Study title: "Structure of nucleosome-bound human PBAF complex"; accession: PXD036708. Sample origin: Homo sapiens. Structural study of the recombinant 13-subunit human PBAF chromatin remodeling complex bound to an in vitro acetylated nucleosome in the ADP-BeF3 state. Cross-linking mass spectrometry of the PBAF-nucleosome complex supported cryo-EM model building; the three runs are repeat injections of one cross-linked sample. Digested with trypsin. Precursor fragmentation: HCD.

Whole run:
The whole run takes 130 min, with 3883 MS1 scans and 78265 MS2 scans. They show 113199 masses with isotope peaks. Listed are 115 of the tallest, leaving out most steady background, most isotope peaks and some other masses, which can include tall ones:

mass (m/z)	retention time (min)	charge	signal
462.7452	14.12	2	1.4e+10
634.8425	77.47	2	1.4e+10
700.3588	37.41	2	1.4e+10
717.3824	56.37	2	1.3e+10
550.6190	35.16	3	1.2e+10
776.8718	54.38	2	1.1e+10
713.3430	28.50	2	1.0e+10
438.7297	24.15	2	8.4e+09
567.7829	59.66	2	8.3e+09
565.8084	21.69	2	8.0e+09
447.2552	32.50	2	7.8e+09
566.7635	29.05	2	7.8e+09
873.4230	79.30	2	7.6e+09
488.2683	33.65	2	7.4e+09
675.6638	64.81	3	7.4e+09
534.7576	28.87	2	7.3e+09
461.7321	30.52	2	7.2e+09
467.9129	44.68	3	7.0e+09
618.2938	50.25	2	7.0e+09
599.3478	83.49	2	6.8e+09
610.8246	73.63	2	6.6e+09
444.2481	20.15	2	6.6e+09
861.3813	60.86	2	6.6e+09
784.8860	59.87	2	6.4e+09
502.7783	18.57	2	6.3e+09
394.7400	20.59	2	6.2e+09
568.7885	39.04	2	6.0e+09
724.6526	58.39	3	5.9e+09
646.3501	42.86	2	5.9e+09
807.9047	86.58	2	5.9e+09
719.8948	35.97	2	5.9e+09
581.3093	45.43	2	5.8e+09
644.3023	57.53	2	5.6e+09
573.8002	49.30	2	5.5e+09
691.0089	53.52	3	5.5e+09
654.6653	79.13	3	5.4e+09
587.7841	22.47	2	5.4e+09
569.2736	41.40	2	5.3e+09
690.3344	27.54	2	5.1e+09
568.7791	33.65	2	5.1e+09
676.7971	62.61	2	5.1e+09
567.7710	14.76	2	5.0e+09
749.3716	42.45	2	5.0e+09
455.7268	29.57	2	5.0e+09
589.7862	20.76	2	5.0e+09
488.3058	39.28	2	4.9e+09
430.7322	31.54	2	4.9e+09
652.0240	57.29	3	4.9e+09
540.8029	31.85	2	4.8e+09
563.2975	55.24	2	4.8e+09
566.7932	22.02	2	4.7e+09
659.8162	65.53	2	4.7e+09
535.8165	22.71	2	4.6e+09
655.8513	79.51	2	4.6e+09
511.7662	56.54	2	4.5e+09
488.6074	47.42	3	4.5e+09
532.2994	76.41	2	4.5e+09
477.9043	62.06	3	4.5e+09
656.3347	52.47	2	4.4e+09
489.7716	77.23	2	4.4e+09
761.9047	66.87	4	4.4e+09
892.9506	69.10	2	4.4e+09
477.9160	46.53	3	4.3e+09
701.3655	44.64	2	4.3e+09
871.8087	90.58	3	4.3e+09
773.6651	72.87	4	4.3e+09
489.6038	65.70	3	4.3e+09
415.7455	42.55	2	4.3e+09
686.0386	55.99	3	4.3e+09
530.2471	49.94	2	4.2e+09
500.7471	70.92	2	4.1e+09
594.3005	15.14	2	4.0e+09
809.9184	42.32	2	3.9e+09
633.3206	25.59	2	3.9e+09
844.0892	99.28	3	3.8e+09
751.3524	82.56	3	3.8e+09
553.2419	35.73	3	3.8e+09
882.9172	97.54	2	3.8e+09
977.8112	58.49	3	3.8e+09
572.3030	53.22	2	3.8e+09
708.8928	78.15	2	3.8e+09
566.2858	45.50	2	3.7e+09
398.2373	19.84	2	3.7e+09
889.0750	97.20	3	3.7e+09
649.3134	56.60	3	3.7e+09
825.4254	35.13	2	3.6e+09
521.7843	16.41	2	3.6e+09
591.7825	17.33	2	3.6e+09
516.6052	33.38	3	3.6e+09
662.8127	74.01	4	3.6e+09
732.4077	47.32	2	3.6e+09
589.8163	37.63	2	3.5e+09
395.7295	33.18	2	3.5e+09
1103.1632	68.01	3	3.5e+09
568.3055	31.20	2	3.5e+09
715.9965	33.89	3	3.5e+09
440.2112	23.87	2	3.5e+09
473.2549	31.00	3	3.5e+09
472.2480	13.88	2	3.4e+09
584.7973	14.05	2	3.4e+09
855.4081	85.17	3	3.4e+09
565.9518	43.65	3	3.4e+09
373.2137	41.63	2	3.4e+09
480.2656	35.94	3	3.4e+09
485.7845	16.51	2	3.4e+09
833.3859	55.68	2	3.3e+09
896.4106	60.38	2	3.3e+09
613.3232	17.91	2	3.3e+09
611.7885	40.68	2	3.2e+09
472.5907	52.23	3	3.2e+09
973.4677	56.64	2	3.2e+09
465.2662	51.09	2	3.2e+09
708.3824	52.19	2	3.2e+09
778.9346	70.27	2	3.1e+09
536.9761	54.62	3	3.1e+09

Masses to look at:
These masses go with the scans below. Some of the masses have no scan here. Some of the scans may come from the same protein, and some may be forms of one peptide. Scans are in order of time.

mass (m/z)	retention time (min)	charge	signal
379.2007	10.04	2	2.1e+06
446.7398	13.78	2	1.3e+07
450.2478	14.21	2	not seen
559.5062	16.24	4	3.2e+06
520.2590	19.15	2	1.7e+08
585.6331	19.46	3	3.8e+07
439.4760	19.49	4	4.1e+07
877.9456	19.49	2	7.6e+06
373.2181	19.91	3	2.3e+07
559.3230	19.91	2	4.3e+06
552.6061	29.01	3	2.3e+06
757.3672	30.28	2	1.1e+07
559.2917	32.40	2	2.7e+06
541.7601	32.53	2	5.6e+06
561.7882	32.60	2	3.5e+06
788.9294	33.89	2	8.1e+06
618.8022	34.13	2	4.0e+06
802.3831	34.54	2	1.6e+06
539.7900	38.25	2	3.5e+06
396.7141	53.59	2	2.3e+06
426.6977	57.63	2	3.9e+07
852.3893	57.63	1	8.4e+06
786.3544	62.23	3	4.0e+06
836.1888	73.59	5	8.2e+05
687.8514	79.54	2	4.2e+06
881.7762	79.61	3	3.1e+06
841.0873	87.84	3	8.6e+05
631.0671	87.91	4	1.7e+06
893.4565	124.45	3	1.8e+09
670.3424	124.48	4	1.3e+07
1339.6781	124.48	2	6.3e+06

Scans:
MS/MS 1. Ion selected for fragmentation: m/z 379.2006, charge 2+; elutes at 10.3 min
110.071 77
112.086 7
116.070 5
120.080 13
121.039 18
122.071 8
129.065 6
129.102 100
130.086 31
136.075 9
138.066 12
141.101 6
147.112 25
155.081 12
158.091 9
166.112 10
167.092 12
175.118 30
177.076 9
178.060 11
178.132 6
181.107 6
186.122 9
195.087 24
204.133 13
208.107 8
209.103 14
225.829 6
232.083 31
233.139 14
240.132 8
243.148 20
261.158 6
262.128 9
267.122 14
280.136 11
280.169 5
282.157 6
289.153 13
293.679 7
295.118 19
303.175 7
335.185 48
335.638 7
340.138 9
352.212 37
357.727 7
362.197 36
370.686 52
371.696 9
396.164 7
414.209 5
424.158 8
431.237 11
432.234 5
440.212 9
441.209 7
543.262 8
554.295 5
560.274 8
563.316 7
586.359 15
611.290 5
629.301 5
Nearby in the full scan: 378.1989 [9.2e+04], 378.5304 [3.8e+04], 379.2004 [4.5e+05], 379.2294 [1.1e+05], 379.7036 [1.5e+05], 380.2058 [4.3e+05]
Fragment annotation: no ion series assigned
Proposed peptide: no reliable match

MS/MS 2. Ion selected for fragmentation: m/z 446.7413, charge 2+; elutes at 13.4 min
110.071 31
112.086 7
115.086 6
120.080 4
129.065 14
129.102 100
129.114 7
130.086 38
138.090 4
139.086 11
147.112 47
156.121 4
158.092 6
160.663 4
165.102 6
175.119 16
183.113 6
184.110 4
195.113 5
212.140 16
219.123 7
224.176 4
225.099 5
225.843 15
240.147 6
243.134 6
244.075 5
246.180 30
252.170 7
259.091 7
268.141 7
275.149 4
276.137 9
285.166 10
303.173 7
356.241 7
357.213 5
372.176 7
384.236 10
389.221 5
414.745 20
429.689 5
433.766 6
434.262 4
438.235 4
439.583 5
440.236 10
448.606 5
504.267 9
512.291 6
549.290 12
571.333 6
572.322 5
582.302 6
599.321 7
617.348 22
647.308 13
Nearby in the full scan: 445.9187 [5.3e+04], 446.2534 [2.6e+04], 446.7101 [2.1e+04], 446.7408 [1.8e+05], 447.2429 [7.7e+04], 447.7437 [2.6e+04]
Fragment annotation: y1 = 147.112; y2 = 246.180; y4 = 504.267; y5 = 617.348; b2 = 276.137; b3 = 389.221; b5 = 647.308; y1-H2O = 129.102; y1-NH3 = 130.086; y3-H2O = 357.213; b2-CH4SO = 212.140; precursor-CH4SO++ = 414.745; precursor-NH3++ = 438.235; int. IEE = 372.176
Proposed peptide: M[Oxidation]KIEEVK, probability 60%; else something unlisted, probability 40%
Source protein: RuvB-like 1 (RUVBL1, Q9Y265), if the peptide is right

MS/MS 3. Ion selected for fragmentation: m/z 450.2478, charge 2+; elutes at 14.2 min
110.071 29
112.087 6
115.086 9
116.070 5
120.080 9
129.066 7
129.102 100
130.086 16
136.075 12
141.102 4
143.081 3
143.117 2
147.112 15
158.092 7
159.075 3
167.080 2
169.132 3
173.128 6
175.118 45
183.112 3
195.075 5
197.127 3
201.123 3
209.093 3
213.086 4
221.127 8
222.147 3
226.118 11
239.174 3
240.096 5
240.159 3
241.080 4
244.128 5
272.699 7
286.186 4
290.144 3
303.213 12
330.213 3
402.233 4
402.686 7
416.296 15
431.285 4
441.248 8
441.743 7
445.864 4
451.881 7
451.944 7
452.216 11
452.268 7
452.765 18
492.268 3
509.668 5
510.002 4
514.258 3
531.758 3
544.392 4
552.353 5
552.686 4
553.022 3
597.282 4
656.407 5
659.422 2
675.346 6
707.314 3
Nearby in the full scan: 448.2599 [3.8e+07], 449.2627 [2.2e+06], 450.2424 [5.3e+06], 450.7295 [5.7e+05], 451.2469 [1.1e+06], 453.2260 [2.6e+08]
Fragment annotation: y1 = 175.118; y2 = 303.213; y3 = 416.296; y4 = 544.392; y4++ = 272.699; y5 = 659.422; y5++ = 330.213; b2 = 241.080; b5 = 597.282; y1-NH3 = 158.092; y2-NH3 = 286.186; b5-H2O++ = 290.144; a2 = 213.086; precursor-H2O++ = 441.248; imm(R-NH3) = 112.087
Proposed peptide: [Gln->pyro-Glu]-QEDKIKR, probability 98%
Source protein: Protein fantom (RPGRIP1L, Q68CZ1)

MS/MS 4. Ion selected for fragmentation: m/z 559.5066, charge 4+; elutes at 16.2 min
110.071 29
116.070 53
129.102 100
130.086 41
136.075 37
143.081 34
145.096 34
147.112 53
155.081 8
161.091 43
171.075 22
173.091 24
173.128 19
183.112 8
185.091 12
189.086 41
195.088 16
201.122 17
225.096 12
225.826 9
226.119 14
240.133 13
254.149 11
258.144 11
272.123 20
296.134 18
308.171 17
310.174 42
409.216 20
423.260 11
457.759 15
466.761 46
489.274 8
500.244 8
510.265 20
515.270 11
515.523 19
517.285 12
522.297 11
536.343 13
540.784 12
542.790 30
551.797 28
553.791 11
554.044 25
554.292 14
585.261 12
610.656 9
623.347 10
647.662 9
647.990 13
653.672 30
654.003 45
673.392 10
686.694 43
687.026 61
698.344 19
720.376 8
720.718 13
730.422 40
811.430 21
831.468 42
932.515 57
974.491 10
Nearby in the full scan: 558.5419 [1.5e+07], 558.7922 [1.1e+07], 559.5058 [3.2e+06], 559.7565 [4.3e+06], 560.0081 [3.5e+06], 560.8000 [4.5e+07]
Fragment annotation: no ion series assigned
Proposed peptide: none found

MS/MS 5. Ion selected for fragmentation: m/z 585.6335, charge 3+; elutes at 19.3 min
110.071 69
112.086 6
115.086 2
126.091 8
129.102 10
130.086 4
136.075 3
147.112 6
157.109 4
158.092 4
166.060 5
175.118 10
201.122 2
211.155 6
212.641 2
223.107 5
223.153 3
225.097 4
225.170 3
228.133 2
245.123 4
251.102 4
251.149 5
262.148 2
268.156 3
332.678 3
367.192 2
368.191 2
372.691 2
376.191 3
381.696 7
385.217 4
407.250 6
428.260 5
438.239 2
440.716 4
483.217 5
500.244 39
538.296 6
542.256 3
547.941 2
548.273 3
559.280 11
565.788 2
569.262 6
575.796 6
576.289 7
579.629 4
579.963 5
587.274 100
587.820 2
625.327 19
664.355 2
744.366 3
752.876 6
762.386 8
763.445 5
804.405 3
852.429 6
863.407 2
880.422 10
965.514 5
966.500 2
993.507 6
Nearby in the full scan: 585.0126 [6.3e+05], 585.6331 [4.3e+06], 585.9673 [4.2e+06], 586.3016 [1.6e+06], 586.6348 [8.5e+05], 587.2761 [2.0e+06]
Fragment annotation: y1 = 175.118; y2 = 262.148; y4 = 538.296; y5 = 625.327; y6 = 762.386; y6++ = 381.696; y7++ = 438.239; b3 = 407.250; b4++ = 268.156; b5 = 664.355; b5++ = 332.678; b6++ = 376.191; b7 = 880.422; b7++ = 440.716; b8 = 993.507; b9++ = 565.788; y1-H2O = 157.109; y1-NH3 = 158.092; y2-NH3 = 245.123; y6-H2O = 744.366; y6-H2O++ = 372.691; b6-H2O++ = 367.192; a7 = 852.429; a8 = 965.514; precursor-H2O+++ = 579.629; precursor-NH3+++ = 579.963; imm(H) = 110.071; imm(R-NH3) = 112.086; imm(Y) = 136.075
Proposed peptide: RIHQESELHSYLSR, probability 99%
Source protein: E3 ubiquitin-protein ligase CHIP (STUB1, Q9UNE7)

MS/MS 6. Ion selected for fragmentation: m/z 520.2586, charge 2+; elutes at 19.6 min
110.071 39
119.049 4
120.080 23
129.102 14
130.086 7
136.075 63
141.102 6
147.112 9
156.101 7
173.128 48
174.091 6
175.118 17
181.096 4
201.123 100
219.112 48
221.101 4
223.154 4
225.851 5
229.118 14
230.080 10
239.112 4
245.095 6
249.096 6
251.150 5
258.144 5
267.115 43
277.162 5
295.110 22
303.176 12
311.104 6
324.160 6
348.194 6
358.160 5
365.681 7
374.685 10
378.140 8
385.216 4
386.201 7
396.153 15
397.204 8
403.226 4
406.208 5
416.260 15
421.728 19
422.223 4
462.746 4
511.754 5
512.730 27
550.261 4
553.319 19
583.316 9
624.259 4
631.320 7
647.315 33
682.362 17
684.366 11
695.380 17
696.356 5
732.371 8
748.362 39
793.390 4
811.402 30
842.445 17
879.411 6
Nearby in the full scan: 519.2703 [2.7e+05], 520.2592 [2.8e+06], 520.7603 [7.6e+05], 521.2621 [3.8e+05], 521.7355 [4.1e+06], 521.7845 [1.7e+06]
Fragment annotation: y1 = 175.118; y2 = 303.176; y3 = 416.260; y4 = 553.319; y4++ = 277.162; y5 = 682.362; y6 = 811.402; y6++ = 406.208; y7++ = 462.746; b2 = 229.118; b3 = 358.160; b5 = 624.259; y6-H2O = 793.390; y6-H2O++ = 397.204; a2 = 201.123; int. EEH-H2O = 378.140; int. EEH = 396.153; imm(H) = 110.071
Proposed peptide: DIEEHLQR, probability 99%
Source protein: E3 ubiquitin-protein ligase CHIP (STUB1, Q9UNE7)

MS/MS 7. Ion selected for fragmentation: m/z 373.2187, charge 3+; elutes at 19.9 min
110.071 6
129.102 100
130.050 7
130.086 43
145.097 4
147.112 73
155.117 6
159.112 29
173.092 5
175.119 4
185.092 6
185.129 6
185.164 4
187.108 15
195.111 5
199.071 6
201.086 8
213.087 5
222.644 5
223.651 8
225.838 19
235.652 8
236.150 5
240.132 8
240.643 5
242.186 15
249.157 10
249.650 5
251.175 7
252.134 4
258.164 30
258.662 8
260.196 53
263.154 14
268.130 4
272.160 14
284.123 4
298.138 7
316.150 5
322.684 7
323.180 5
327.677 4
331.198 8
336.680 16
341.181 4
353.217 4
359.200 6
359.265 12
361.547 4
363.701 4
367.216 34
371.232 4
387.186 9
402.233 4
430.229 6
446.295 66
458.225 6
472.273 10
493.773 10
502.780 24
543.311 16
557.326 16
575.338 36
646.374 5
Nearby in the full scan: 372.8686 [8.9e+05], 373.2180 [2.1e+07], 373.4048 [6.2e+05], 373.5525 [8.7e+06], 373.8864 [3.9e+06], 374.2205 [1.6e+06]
Fragment annotation: y1 = 147.112; y2 = 260.196; y3 = 359.265; y4 = 446.295; y4++ = 223.651; y5 = 575.338; y6 = 646.374; y9++ = 502.780; b2 = 242.186; b3 = 371.232; b4 = 472.273; b5 = 543.311; b5++ = 272.160; b6++ = 336.680; y1-H2O = 129.102; y1-NH3 = 130.086; y5-H2O = 557.326; y9-H2O++ = 493.773; b3-H2O = 353.217; b5-H2O++ = 263.154; b6-H2O++ = 327.677; precursor-H2O+++ = 367.216; int. TA-CO = 145.097; int. SV-CO = 159.112; int. TA = 173.092; int. SV = 187.108; int. AE = 201.086; int. ESV-H2O = 298.138; int. ESV = 316.150; int. AESV = 387.186; int. KETA = 430.229
Proposed peptide: LKETAESVLK, probability 99%
Source protein: Heat shock 70 kDa protein 4 (HSPA4, P34932)

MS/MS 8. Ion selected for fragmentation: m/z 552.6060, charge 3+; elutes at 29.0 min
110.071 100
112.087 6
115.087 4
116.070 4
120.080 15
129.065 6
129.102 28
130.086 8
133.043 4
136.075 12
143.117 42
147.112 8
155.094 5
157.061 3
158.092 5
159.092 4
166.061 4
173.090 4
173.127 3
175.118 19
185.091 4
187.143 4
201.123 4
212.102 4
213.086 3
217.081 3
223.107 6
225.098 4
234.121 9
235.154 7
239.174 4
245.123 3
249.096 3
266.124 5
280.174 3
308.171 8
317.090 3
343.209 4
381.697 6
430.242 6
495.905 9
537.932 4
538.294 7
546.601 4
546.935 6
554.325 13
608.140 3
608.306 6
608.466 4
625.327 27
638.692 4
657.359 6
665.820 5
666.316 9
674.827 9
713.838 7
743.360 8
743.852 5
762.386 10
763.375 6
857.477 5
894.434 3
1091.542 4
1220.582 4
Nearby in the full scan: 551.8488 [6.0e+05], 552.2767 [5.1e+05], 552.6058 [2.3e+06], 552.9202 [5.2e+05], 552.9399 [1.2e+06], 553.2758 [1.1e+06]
Compared with scan 5, this peptide measures about 99.08 Da lighter. Recurring here: that scan's y1, y4, y5, y6 and y6++. Shifted by that mass: that scan's b3 to 308.171 (b2 here), b8 to 894.434 (b7 here).
Fragment annotation: y1 = 175.118; y4 = 538.294; y5 = 625.327; y6 = 762.386; y6++ = 381.697; y9 = 1091.542; y10 = 1220.582; y11++ = 674.827; y12++ = 743.360; y12+++ = 495.905; b2 = 308.171; b7 = 894.434; y1-NH3 = 158.092; y2-NH3 = 245.123; y5-NH3 = 608.306; y11-H2O++ = 665.820; y11-NH3++ = 666.316; a1 = 143.117; a2 = 280.174; precursor-H2O+++ = 546.601; precursor-NH3+++ = 546.935; int. LS-CO = 173.127; int. LS = 201.123; int. ES = 217.081; int. HS = 225.098; int. HQ = 266.124; imm(H) = 110.071; imm(R-NH3) = 112.087; imm(Y) = 136.075
Proposed peptide: [Carbamidomethyl]-IHQESELHSYLSR, probability 80%; else IH[Carbamidomethyl]QESELHSYLSR, probability 5%
Source protein: E3 ubiquitin-protein ligase CHIP (STUB1, Q9UNE7)

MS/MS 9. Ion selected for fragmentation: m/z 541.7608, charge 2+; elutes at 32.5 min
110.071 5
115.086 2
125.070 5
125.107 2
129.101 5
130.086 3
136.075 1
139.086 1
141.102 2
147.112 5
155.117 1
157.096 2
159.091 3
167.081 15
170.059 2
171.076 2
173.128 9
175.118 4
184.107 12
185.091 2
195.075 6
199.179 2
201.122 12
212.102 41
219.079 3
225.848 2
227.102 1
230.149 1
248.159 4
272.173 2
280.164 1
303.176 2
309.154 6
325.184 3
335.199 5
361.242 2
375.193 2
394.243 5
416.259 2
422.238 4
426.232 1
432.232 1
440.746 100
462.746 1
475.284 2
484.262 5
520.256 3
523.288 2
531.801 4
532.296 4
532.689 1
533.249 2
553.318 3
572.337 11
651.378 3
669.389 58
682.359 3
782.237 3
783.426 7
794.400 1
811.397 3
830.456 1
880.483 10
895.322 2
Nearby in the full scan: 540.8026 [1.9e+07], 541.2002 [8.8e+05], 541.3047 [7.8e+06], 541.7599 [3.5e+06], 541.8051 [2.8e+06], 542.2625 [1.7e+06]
Fragment annotation: y1 = 175.118; y2 = 303.176; y3 = 416.259; y4 = 553.318; y5 = 682.359; y6 = 811.397; y7++ = 462.746; precursor-NH3++ = 533.249; imm(H) = 110.071
Proposed peptide: [Carbamyl]-DIEEHLQR, probability 40%; else something unlisted, probability 60%
Source protein: E3 ubiquitin-protein ligase CHIP (STUB1, Q9UNE7), if the peptide is right

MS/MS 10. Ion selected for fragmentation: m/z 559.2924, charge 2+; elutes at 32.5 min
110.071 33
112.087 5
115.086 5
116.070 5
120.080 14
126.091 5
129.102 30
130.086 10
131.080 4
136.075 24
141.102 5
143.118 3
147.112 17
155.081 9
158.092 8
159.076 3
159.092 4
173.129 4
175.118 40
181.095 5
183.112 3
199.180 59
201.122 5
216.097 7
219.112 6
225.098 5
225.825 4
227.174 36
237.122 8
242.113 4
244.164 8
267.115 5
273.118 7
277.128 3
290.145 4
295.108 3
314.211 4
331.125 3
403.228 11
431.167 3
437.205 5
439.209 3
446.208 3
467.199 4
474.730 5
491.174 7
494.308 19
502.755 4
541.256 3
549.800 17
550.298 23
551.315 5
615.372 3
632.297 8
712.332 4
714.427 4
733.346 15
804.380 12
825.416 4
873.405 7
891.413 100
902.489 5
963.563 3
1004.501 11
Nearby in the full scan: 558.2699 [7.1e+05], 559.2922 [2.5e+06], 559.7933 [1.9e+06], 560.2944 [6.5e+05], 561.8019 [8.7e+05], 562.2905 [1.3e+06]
Fragment annotation: y1 = 175.118; y2 = 290.145; y3 = 403.228; y5 = 632.297; y6 = 733.346; y7 = 804.380; y8 = 891.413; y8++ = 446.208; y9 = 1004.501; y9++ = 502.755; b2 = 227.174; y1-NH3 = 158.092; y2-NH3 = 273.118; y8-H2O = 873.405; y8-H2O++ = 437.205; a2 = 199.180; int. SA-CO = 131.080; int. SA = 159.076; int. LS-CO = 173.129; int. LS-H2O = 183.112; int. LS = 201.122; int. TN = 216.097; int. TND = 331.125; imm(R-NH3) = 112.087
Proposed peptide: ILSATNDLDR, probability 99%
Source protein: Mediator of RNA polymerase II transcription subunit 16 (MED16, Q9Y2X0)

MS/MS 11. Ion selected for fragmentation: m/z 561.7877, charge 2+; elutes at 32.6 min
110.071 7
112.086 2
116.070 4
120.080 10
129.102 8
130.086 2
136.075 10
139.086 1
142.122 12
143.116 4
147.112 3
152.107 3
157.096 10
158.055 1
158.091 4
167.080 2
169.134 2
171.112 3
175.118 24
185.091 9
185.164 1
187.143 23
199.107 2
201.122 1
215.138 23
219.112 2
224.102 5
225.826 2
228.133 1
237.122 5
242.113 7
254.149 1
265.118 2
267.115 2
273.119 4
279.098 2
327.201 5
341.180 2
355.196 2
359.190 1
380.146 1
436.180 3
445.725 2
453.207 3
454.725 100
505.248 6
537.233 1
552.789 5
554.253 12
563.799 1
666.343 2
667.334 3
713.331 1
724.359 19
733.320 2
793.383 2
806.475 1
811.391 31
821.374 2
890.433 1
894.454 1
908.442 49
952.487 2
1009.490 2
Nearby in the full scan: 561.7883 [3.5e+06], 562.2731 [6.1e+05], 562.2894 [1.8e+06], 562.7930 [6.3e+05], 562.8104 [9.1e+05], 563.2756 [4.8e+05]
Fragment annotation: y1 = 175.118; y3 = 453.207; y4 = 554.253; y5 = 667.334; y6 = 724.359; y7 = 811.391; y8 = 908.442; y8++ = 454.725; y9 = 1009.490; y9++ = 505.248; b2 = 215.138; y1-NH3 = 158.091; y2-NH3 = 273.119; y3-NH3 = 436.180; y4-NH3 = 537.233; y7-H2O = 793.383; y8-H2O = 890.433; a2 = 187.143; precursor-H2O++ = 552.789; int. GI-CO = 143.116; int. PS-CO = 157.096; int. PS-H2O = 167.080; int. GI = 171.112; int. PS = 185.091; int. TP = 199.107; int. PSG-H2O = 224.102; int. TY-CO = 237.122; int. PSG = 242.113; int. TY = 265.118; int. YD = 279.098; int. PSGI = 355.196; int. SGIT = 359.190; int. TYD = 380.146; imm(R-NH3) = 112.086; imm(Y) = 136.075
Proposed peptide: ITPSGITYDR, probability 99%
Source protein: E3 ubiquitin-protein ligase CHIP (STUB1, Q9UNE7)

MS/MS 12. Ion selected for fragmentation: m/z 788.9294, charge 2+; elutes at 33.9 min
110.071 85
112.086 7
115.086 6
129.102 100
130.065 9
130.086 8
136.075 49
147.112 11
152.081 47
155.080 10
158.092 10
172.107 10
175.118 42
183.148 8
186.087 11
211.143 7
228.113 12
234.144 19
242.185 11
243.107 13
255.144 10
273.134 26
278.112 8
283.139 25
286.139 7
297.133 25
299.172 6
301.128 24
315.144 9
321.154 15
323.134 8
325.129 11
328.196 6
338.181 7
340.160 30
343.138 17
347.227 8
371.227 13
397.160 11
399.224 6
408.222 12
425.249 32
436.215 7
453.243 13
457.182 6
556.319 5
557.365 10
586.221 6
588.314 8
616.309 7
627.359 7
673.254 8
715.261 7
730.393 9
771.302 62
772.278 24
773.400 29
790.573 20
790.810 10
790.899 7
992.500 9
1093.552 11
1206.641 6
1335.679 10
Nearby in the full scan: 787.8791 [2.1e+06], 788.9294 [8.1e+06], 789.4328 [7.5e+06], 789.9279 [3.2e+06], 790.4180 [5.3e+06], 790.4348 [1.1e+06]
Fragment annotation: y1 = 147.112; y2 = 234.144; y3 = 347.227; y5 = 557.365; y8++ = 453.243; y9 = 992.500; y10 = 1093.552; y11 = 1206.641; y12 = 1335.679; b2 = 242.185; b3 = 371.227; y1-H2O = 129.102; y1-NH3 = 130.086
Proposed peptide: IKELTSTC[Carbamidomethyl]SPIISK, probability 90%
Source protein: Heat shock 70 kDa protein 4 (HSPA4, P34932)

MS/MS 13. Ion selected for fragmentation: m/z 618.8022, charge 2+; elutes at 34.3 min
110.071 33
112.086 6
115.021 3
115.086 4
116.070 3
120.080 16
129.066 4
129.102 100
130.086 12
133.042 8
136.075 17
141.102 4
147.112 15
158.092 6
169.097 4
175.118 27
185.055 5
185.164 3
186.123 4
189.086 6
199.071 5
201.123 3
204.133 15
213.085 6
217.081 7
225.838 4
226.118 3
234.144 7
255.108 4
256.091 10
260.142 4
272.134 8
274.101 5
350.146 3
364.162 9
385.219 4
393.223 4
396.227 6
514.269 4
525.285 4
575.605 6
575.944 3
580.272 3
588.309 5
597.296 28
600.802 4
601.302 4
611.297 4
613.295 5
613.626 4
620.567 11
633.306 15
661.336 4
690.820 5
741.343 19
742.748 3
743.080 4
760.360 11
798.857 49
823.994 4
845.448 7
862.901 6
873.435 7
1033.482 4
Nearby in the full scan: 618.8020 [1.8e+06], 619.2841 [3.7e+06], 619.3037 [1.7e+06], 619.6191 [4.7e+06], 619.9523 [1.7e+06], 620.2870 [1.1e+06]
Fragment annotation: y1 = 147.112; y2 = 204.133; y3 = 364.162; b2 = 272.134; b3 = 385.219; b5 = 597.296; b6 = 760.360; b7 = 873.435; y1-H2O = 129.102; y1-NH3 = 130.086; y2-H2O = 186.123; b2-NH3 = 255.108; b5-NH3 = 580.272; a7 = 845.448; imm(R-NH3) = 112.086; imm(C(cam)) = 133.042; imm(Y) = 136.075
Proposed peptide: RDIPDYLC[Carbamidomethyl]GK, probability 99%
Source protein: E3 ubiquitin-protein ligase CHIP (STUB1, Q9UNE7)

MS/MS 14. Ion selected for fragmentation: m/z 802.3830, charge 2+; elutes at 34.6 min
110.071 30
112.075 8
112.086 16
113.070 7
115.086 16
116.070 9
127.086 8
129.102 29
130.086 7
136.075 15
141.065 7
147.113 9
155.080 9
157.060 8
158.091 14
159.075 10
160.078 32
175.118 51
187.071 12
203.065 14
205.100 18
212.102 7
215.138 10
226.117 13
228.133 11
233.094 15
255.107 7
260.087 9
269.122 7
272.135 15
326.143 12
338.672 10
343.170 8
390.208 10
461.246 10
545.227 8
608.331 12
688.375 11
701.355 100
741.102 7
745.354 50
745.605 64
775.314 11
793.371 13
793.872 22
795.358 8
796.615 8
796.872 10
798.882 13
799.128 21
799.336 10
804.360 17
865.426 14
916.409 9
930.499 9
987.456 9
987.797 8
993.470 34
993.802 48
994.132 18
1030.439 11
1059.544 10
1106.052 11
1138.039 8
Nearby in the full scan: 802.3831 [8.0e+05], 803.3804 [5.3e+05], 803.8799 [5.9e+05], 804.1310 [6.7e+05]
Fragment annotation: y1 = 175.118; y4 = 461.246; y6 = 688.375; y8 = 930.499; y9 = 1059.544; y10++ = 608.331; y12++ = 701.355; b2 = 203.065; b3 = 260.087; b5 = 545.227; b8 = 916.409; b9 = 1030.439; y1-NH3 = 158.091; y2-NH3 = 272.135; y3-NH3 = 343.170; precursor-H2O++ = 793.371; precursor-NH3++ = 793.872; imm(R-NH3) = 112.086
Proposed peptide: SDGEREELNLTANR, probability 99%
Source protein: BAG family molecular chaperone regulator 2 (BAG2, O95816)

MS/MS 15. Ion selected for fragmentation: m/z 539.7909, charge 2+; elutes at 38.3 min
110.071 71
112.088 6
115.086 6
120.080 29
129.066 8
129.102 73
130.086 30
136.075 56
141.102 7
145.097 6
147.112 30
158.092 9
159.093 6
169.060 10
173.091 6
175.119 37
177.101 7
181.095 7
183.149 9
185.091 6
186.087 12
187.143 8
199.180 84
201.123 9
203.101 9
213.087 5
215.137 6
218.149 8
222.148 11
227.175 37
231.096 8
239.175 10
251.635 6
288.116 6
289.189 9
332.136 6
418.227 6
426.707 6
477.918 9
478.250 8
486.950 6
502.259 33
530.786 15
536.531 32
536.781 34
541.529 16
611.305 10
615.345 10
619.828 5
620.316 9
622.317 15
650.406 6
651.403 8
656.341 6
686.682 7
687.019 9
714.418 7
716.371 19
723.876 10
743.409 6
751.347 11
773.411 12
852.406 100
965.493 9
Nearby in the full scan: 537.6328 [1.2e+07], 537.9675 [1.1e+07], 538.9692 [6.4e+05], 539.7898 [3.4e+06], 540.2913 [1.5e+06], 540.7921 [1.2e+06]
Fragment annotation: y1 = 147.112; y2 = 218.149; y3 = 289.189; y4 = 418.227; y6 = 622.317; y8 = 852.406; y8++ = 426.707; y9 = 965.493; b2 = 227.175; y1-H2O = 129.102; y1-NH3 = 130.086; y2-NH3 = 201.123; a2 = 199.180; precursor-H2O++ = 530.786; int. TEG = 288.116; imm(F) = 120.080
Proposed peptide: IITEGFEAAK, probability 99%
Source protein: T-complex protein 1 subunit zeta (CCT6A, P40227)

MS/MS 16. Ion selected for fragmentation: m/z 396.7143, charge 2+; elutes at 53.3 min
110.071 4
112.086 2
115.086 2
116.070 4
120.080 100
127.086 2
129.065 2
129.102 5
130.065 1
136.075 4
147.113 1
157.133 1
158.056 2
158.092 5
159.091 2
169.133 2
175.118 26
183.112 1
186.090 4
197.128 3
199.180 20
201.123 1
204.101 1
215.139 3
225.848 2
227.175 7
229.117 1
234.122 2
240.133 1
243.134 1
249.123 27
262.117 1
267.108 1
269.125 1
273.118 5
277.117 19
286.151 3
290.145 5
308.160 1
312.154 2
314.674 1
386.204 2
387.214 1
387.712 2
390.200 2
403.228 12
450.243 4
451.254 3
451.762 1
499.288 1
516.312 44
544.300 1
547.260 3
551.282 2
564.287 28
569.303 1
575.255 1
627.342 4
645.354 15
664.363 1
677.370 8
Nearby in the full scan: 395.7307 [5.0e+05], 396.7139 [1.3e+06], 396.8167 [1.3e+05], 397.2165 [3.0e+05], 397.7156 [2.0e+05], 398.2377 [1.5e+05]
Fragment annotation: y1 = 147.113; y4 = 403.228; y5 = 516.312; y6 = 645.354; b2 = 277.117; b3 = 390.200; y1-H2O = 129.102; y2-NH3 = 201.123; y4-NH3 = 386.204; y5-NH3 = 499.288; y6-H2O = 627.342; a2 = 249.123; precursor-H2O++ = 387.712; int. EI-CO = 215.139; int. EI = 243.134; imm(F) = 120.080
Proposed peptide: FEIGQAK, probability 85%; else something unlisted, probability 15%
Source protein: Transketolase-like protein 1 (TKTL1, P51854) (or a close relative)

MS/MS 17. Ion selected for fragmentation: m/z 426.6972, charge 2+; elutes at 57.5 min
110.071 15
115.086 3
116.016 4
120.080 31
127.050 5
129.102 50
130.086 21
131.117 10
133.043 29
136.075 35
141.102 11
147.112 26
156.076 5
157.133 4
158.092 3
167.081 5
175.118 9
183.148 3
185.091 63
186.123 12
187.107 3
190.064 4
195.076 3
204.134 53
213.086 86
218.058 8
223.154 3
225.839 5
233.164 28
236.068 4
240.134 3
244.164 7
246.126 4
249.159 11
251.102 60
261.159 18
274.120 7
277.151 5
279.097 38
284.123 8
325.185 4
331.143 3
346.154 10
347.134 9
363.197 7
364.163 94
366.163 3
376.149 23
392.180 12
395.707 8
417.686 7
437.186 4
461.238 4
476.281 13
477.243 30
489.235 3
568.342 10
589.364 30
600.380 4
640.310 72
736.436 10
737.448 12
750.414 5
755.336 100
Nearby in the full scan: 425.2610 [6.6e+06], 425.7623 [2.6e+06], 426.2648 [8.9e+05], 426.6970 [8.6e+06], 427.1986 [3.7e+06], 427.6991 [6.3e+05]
Compared with scan 13, this peptide measures about 384.21 Da lighter. The peaks in common include that scan's y1, y2 and y3. Moved by the same mass: that scan's b5 to 213.086 (b2 here), b6 to 376.149 (b3 here), b7 to 489.235 (b4 here).
Fragment annotation: y1 = 147.112; y2 = 204.134; y3 = 364.163; y4 = 477.243; y5 = 640.310; y6 = 755.336; b2 = 213.086; b3 = 376.149; b4 = 489.235; y1-H2O = 129.102; y1-NH3 = 130.086; y2-H2O = 186.123; y2-NH3 = 187.107; y3-H2O = 346.154; y3-NH3 = 347.134; b2-H2O = 195.076; a2 = 185.091; a4 = 461.238; int. C[Carbamidomethyl]G-CO = 190.064; int. C[Carbamidomethyl]G = 218.058; int. LC[Carbamidomethyl]-CO = 246.126; int. YL-CO = 249.159; int. DY-CO = 251.102; int. LC[Carbamidomethyl] = 274.120; int. YL = 277.151; int. DY = 279.097; int. LC[Carbamidomethyl]G = 331.143; int. DYL = 392.180; int. YLC[Carbamidomethyl] = 437.186; imm(C(cam)) = 133.043; imm(Y) = 136.075
Proposed peptide: PDYLC[Carbamidomethyl]GK, probability 99%
Source protein: E3 ubiquitin-protein ligase CHIP (STUB1, Q9UNE7)

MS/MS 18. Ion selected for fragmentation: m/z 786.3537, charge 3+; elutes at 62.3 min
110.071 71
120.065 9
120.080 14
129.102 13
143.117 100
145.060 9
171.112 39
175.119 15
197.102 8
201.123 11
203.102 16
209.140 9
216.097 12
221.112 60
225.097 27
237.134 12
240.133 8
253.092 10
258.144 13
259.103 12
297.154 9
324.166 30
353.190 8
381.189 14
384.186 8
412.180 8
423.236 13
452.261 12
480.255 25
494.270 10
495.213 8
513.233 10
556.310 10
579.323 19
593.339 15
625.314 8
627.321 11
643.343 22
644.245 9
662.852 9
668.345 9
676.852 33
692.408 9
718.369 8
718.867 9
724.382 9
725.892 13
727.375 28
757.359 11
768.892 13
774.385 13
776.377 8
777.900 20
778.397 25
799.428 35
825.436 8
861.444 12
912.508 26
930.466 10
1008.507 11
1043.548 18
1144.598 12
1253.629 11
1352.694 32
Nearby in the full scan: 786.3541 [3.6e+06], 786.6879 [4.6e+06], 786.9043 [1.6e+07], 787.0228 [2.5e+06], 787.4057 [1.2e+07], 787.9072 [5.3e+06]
Fragment annotation: y1 = 175.119; y7 = 861.444; y8 = 1008.507; b2 = 253.092; b3 = 381.189; a2 = 225.097; a3 = 353.190; imm(H) = 110.071; imm(F) = 120.080
Proposed peptide: HDKYMADMDELFSQVDEKR, probability 90%
Source protein: E3 ubiquitin-protein ligase CHIP (STUB1, Q9UNE7)

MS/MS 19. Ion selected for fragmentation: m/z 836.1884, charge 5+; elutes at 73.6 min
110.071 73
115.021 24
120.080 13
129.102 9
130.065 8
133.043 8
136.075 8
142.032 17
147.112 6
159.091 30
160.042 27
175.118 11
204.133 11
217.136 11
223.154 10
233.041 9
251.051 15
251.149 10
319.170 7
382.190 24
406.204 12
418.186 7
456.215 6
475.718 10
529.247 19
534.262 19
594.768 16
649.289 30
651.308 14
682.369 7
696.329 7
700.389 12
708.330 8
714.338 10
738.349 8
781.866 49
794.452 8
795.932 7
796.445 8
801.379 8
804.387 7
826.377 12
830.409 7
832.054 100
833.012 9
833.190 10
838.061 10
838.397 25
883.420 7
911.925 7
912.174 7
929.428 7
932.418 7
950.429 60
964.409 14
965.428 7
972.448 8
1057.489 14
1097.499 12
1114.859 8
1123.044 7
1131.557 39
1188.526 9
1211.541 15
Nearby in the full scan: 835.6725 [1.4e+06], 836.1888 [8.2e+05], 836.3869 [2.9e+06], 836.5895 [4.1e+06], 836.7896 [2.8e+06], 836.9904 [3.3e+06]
Fragment annotation: y1 = 175.118; y3 = 319.170; y4 = 406.204; y5 = 534.262; y6 = 649.289; y7++ = 418.186; y8 = 964.409; y14++ = 826.377; b3 = 382.190; b28+++ = 1114.859; y21-NH3++ = 1211.541; a2 = 217.136; imm(H) = 110.071; imm(C(cam)) = 133.043; imm(W) = 159.091
Proposed peptide: MIHILDTEHPWDLHSIPSEHHEAITC[Carbamidomethyl]LEWDQSGSR, probability 90%
Source protein: Mediator of RNA polymerase II transcription subunit 16 (MED16, Q9Y2X0)

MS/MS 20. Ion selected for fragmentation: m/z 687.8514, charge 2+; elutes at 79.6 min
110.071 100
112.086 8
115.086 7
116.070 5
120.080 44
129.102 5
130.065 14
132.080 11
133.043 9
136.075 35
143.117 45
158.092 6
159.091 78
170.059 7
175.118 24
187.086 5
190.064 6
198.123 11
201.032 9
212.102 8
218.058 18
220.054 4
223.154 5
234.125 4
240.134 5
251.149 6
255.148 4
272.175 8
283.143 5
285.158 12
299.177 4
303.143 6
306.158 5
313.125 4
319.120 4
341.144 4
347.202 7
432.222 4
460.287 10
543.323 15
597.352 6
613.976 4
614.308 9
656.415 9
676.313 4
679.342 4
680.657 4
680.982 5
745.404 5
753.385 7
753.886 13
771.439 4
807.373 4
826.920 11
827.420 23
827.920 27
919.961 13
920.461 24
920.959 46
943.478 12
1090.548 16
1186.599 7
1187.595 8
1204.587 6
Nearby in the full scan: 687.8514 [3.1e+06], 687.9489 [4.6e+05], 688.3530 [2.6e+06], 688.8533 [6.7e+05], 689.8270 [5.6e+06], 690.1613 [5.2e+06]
Fragment annotation: y1 = 175.118; y5 = 543.323; y6 = 656.415; y7 = 771.439; y9 = 943.478; y10 = 1090.548; y11 = 1204.587; b2 = 285.158; b3 = 432.222; y1-NH3 = 158.092; a1 = 143.117; precursor-NH3++ = 679.342; imm(R-NH3) = 112.086; imm(F) = 120.080
Proposed peptide: [Carbamidomethyl]-LNFGDDIPSALR, probability 85%; else something unlisted, probability 15%
Source protein: E3 ubiquitin-protein ligase CHIP (STUB1, Q9UNE7)

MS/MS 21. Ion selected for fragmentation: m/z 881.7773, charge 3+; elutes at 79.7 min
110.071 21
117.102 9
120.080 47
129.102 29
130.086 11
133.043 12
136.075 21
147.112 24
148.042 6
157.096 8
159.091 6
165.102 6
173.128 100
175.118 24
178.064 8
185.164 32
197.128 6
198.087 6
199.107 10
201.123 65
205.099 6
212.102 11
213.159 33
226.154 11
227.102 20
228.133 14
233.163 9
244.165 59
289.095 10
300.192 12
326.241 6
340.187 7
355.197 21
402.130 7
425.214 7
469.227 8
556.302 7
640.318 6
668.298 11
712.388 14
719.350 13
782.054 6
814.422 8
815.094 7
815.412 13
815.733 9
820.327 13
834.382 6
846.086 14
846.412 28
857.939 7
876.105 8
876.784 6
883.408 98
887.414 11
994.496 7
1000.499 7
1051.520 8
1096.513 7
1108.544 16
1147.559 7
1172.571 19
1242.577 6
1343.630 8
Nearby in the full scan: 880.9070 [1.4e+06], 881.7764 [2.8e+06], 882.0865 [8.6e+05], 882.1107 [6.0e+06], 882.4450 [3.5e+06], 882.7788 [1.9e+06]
Fragment annotation: no ion series assigned
Proposed peptide: no peptide assigned

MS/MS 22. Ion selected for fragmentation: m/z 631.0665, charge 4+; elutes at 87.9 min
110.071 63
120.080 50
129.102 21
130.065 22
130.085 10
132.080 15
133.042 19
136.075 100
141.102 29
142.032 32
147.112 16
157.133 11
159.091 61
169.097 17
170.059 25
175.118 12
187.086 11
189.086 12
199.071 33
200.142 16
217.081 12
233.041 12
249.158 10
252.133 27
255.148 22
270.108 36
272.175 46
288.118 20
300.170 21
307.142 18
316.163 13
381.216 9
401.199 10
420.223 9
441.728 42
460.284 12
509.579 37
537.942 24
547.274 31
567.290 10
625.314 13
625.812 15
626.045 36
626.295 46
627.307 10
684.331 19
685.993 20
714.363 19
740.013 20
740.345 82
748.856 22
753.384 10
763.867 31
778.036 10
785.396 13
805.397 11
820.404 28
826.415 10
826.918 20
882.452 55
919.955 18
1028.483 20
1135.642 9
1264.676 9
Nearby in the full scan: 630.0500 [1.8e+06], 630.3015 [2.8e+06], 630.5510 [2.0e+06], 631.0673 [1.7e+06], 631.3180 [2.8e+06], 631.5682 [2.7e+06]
Fragment annotation: y1 = 147.112; y2 = 307.142; y3 = 420.223; y4 = 567.290; y5 = 714.363; y6 = 785.396; y7 = 882.452; y7++ = 441.728; b10++ = 625.314; b12++ = 763.867; b13++ = 820.404; y1-H2O = 129.102; y1-NH3 = 130.085; int. PAF = 316.163; imm(F) = 120.080; imm(C(cam)) = 133.042; imm(Y) = 136.075; b10++ isotope = 625.812
Proposed peptide: EKLTELMFEQYNIPAFFLC[Carbamidomethyl]K, probability 90%
Source protein: Actin-like protein 6B (ACTL6B, O94805)

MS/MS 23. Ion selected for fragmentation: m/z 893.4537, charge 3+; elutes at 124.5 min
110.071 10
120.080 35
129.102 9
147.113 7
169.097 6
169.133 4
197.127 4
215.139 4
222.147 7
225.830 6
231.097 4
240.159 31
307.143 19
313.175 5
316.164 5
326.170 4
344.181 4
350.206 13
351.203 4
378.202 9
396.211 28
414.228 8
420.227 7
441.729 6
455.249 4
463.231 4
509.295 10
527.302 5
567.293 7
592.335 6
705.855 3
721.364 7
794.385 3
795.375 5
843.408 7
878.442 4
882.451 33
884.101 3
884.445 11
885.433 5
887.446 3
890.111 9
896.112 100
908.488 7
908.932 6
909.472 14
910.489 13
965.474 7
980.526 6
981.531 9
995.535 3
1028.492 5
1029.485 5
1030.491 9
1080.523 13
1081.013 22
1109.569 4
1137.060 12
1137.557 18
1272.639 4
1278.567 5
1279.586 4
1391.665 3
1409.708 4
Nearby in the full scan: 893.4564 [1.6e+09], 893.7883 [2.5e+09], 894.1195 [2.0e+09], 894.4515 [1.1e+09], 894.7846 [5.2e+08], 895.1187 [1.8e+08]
Fragment annotation: y1 = 147.113; y2 = 307.143; y3 = 420.227; y4 = 567.293; y7 = 882.451; y7++ = 441.729; y8 = 995.535; y9 = 1109.569; y10 = 1272.639; y1-H2O = 129.102; precursor-NH3+++ = 887.446; int. PAF = 316.164; int. LTE-H2O = 326.170; int. LTE = 344.181; int. PAFF = 463.231; imm(F) = 120.080
Proposed peptide: REKLTELMFEQYNIPAFFLC[Carbamidomethyl]K with an M+1 precursor, probability 90%
Source protein: Actin-like protein 6B (ACTL6B, O94805)

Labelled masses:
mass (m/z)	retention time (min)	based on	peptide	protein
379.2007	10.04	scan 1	unknown	-
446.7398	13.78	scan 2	M[Oxidation]KIEEVK (uncertain)	RUVBL1, if the peptide is right
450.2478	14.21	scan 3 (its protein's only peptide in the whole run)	[Gln->pyro-Glu]-QEDKIKR	RPGRIP1L (rests on one peptide)
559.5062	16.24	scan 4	unknown	-
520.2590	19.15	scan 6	DIEEHLQR	STUB1
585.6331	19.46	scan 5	RIHQESELHSYLSR	STUB1
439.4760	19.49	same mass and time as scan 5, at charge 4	RIHQESELHSYLSR	STUB1
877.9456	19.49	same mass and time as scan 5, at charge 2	RIHQESELHSYLSR	STUB1
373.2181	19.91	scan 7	LKETAESVLK	HSPA4
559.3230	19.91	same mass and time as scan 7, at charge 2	LKETAESVLK	HSPA4
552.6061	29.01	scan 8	[Carbamidomethyl]-IHQESELHSYLSR (site uncertain)	STUB1
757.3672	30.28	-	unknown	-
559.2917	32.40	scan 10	ILSATNDLDR	MED16
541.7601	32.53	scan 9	[Carbamyl]-DIEEHLQR (only a guess)	STUB1, if the peptide is right
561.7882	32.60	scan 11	ITPSGITYDR	STUB1
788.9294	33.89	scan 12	IKELTSTC[Carbamidomethyl]SPIISK	HSPA4
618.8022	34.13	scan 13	RDIPDYLC[Carbamidomethyl]GK	STUB1
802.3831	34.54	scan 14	SDGEREELNLTANR	BAG2
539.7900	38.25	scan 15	IITEGFEAAK	CCT6A
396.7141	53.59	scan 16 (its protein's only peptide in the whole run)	FEIGQAK	TKTL1 (or a close relative) (rests on one peptide)
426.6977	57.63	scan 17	PDYLC[Carbamidomethyl]GK	STUB1
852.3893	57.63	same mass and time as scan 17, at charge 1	PDYLC[Carbamidomethyl]GK	STUB1
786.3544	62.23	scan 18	HDKYMADMDELFSQVDEKR	STUB1
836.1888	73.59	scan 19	MIHILDTEHPWDLHSIPSEHHEAITC[Carbamidomethyl]LEWDQSGSR	MED16
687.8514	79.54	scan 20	[Carbamidomethyl]-LNFGDDIPSALR	STUB1
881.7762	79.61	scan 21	unknown	-
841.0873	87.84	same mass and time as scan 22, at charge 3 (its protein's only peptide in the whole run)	EKLTELMFEQYNIPAFFLC[Carbamidomethyl]K	ACTL6B (rests on one peptide)
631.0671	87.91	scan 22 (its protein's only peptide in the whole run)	EKLTELMFEQYNIPAFFLC[Carbamidomethyl]K	ACTL6B (rests on one peptide)
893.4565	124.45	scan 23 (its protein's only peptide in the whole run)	REKLTELMFEQYNIPAFFLC[Carbamidomethyl]K with an M+1 precursor	ACTL6B (rests on one peptide)
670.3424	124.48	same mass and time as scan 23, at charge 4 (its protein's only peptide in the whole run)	REKLTELMFEQYNIPAFFLC[Carbamidomethyl]K with an M+1 precursor	ACTL6B (rests on one peptide)
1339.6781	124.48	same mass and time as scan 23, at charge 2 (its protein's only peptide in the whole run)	REKLTELMFEQYNIPAFFLC[Carbamidomethyl]K with an M+1 precursor	ACTL6B (rests on one peptide)

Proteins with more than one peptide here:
- Scans 5, 6, 8, 11, 13, 17, 18 and 20: 8 peptides of E3 ubiquitin-protein ligase CHIP (STUB1, Q9UNE7). These scans cover residues 129-140, 154-167, 204-222, 225-234, 245-254 and 256-263 of its 303 residues. Scan 9 may belong here too.
- Scans 7 and 12: 2 peptides of Heat shock 70 kDa protein 4 (HSPA4, P34932). These scans cover residues 125-134 and 772-785 of its 840 residues.
- Scans 10 and 19: 2 peptides of Mediator of RNA polymerase II transcription subunit 16 (MED16, Q9Y2X0). These scans cover residues 61-95 and 341-350 of its 877 residues.
- Scans 22 and 23: 2 peptides of Actin-like protein 6B (ACTL6B, O94805). These scans cover residues 130-150 of its 426 residues.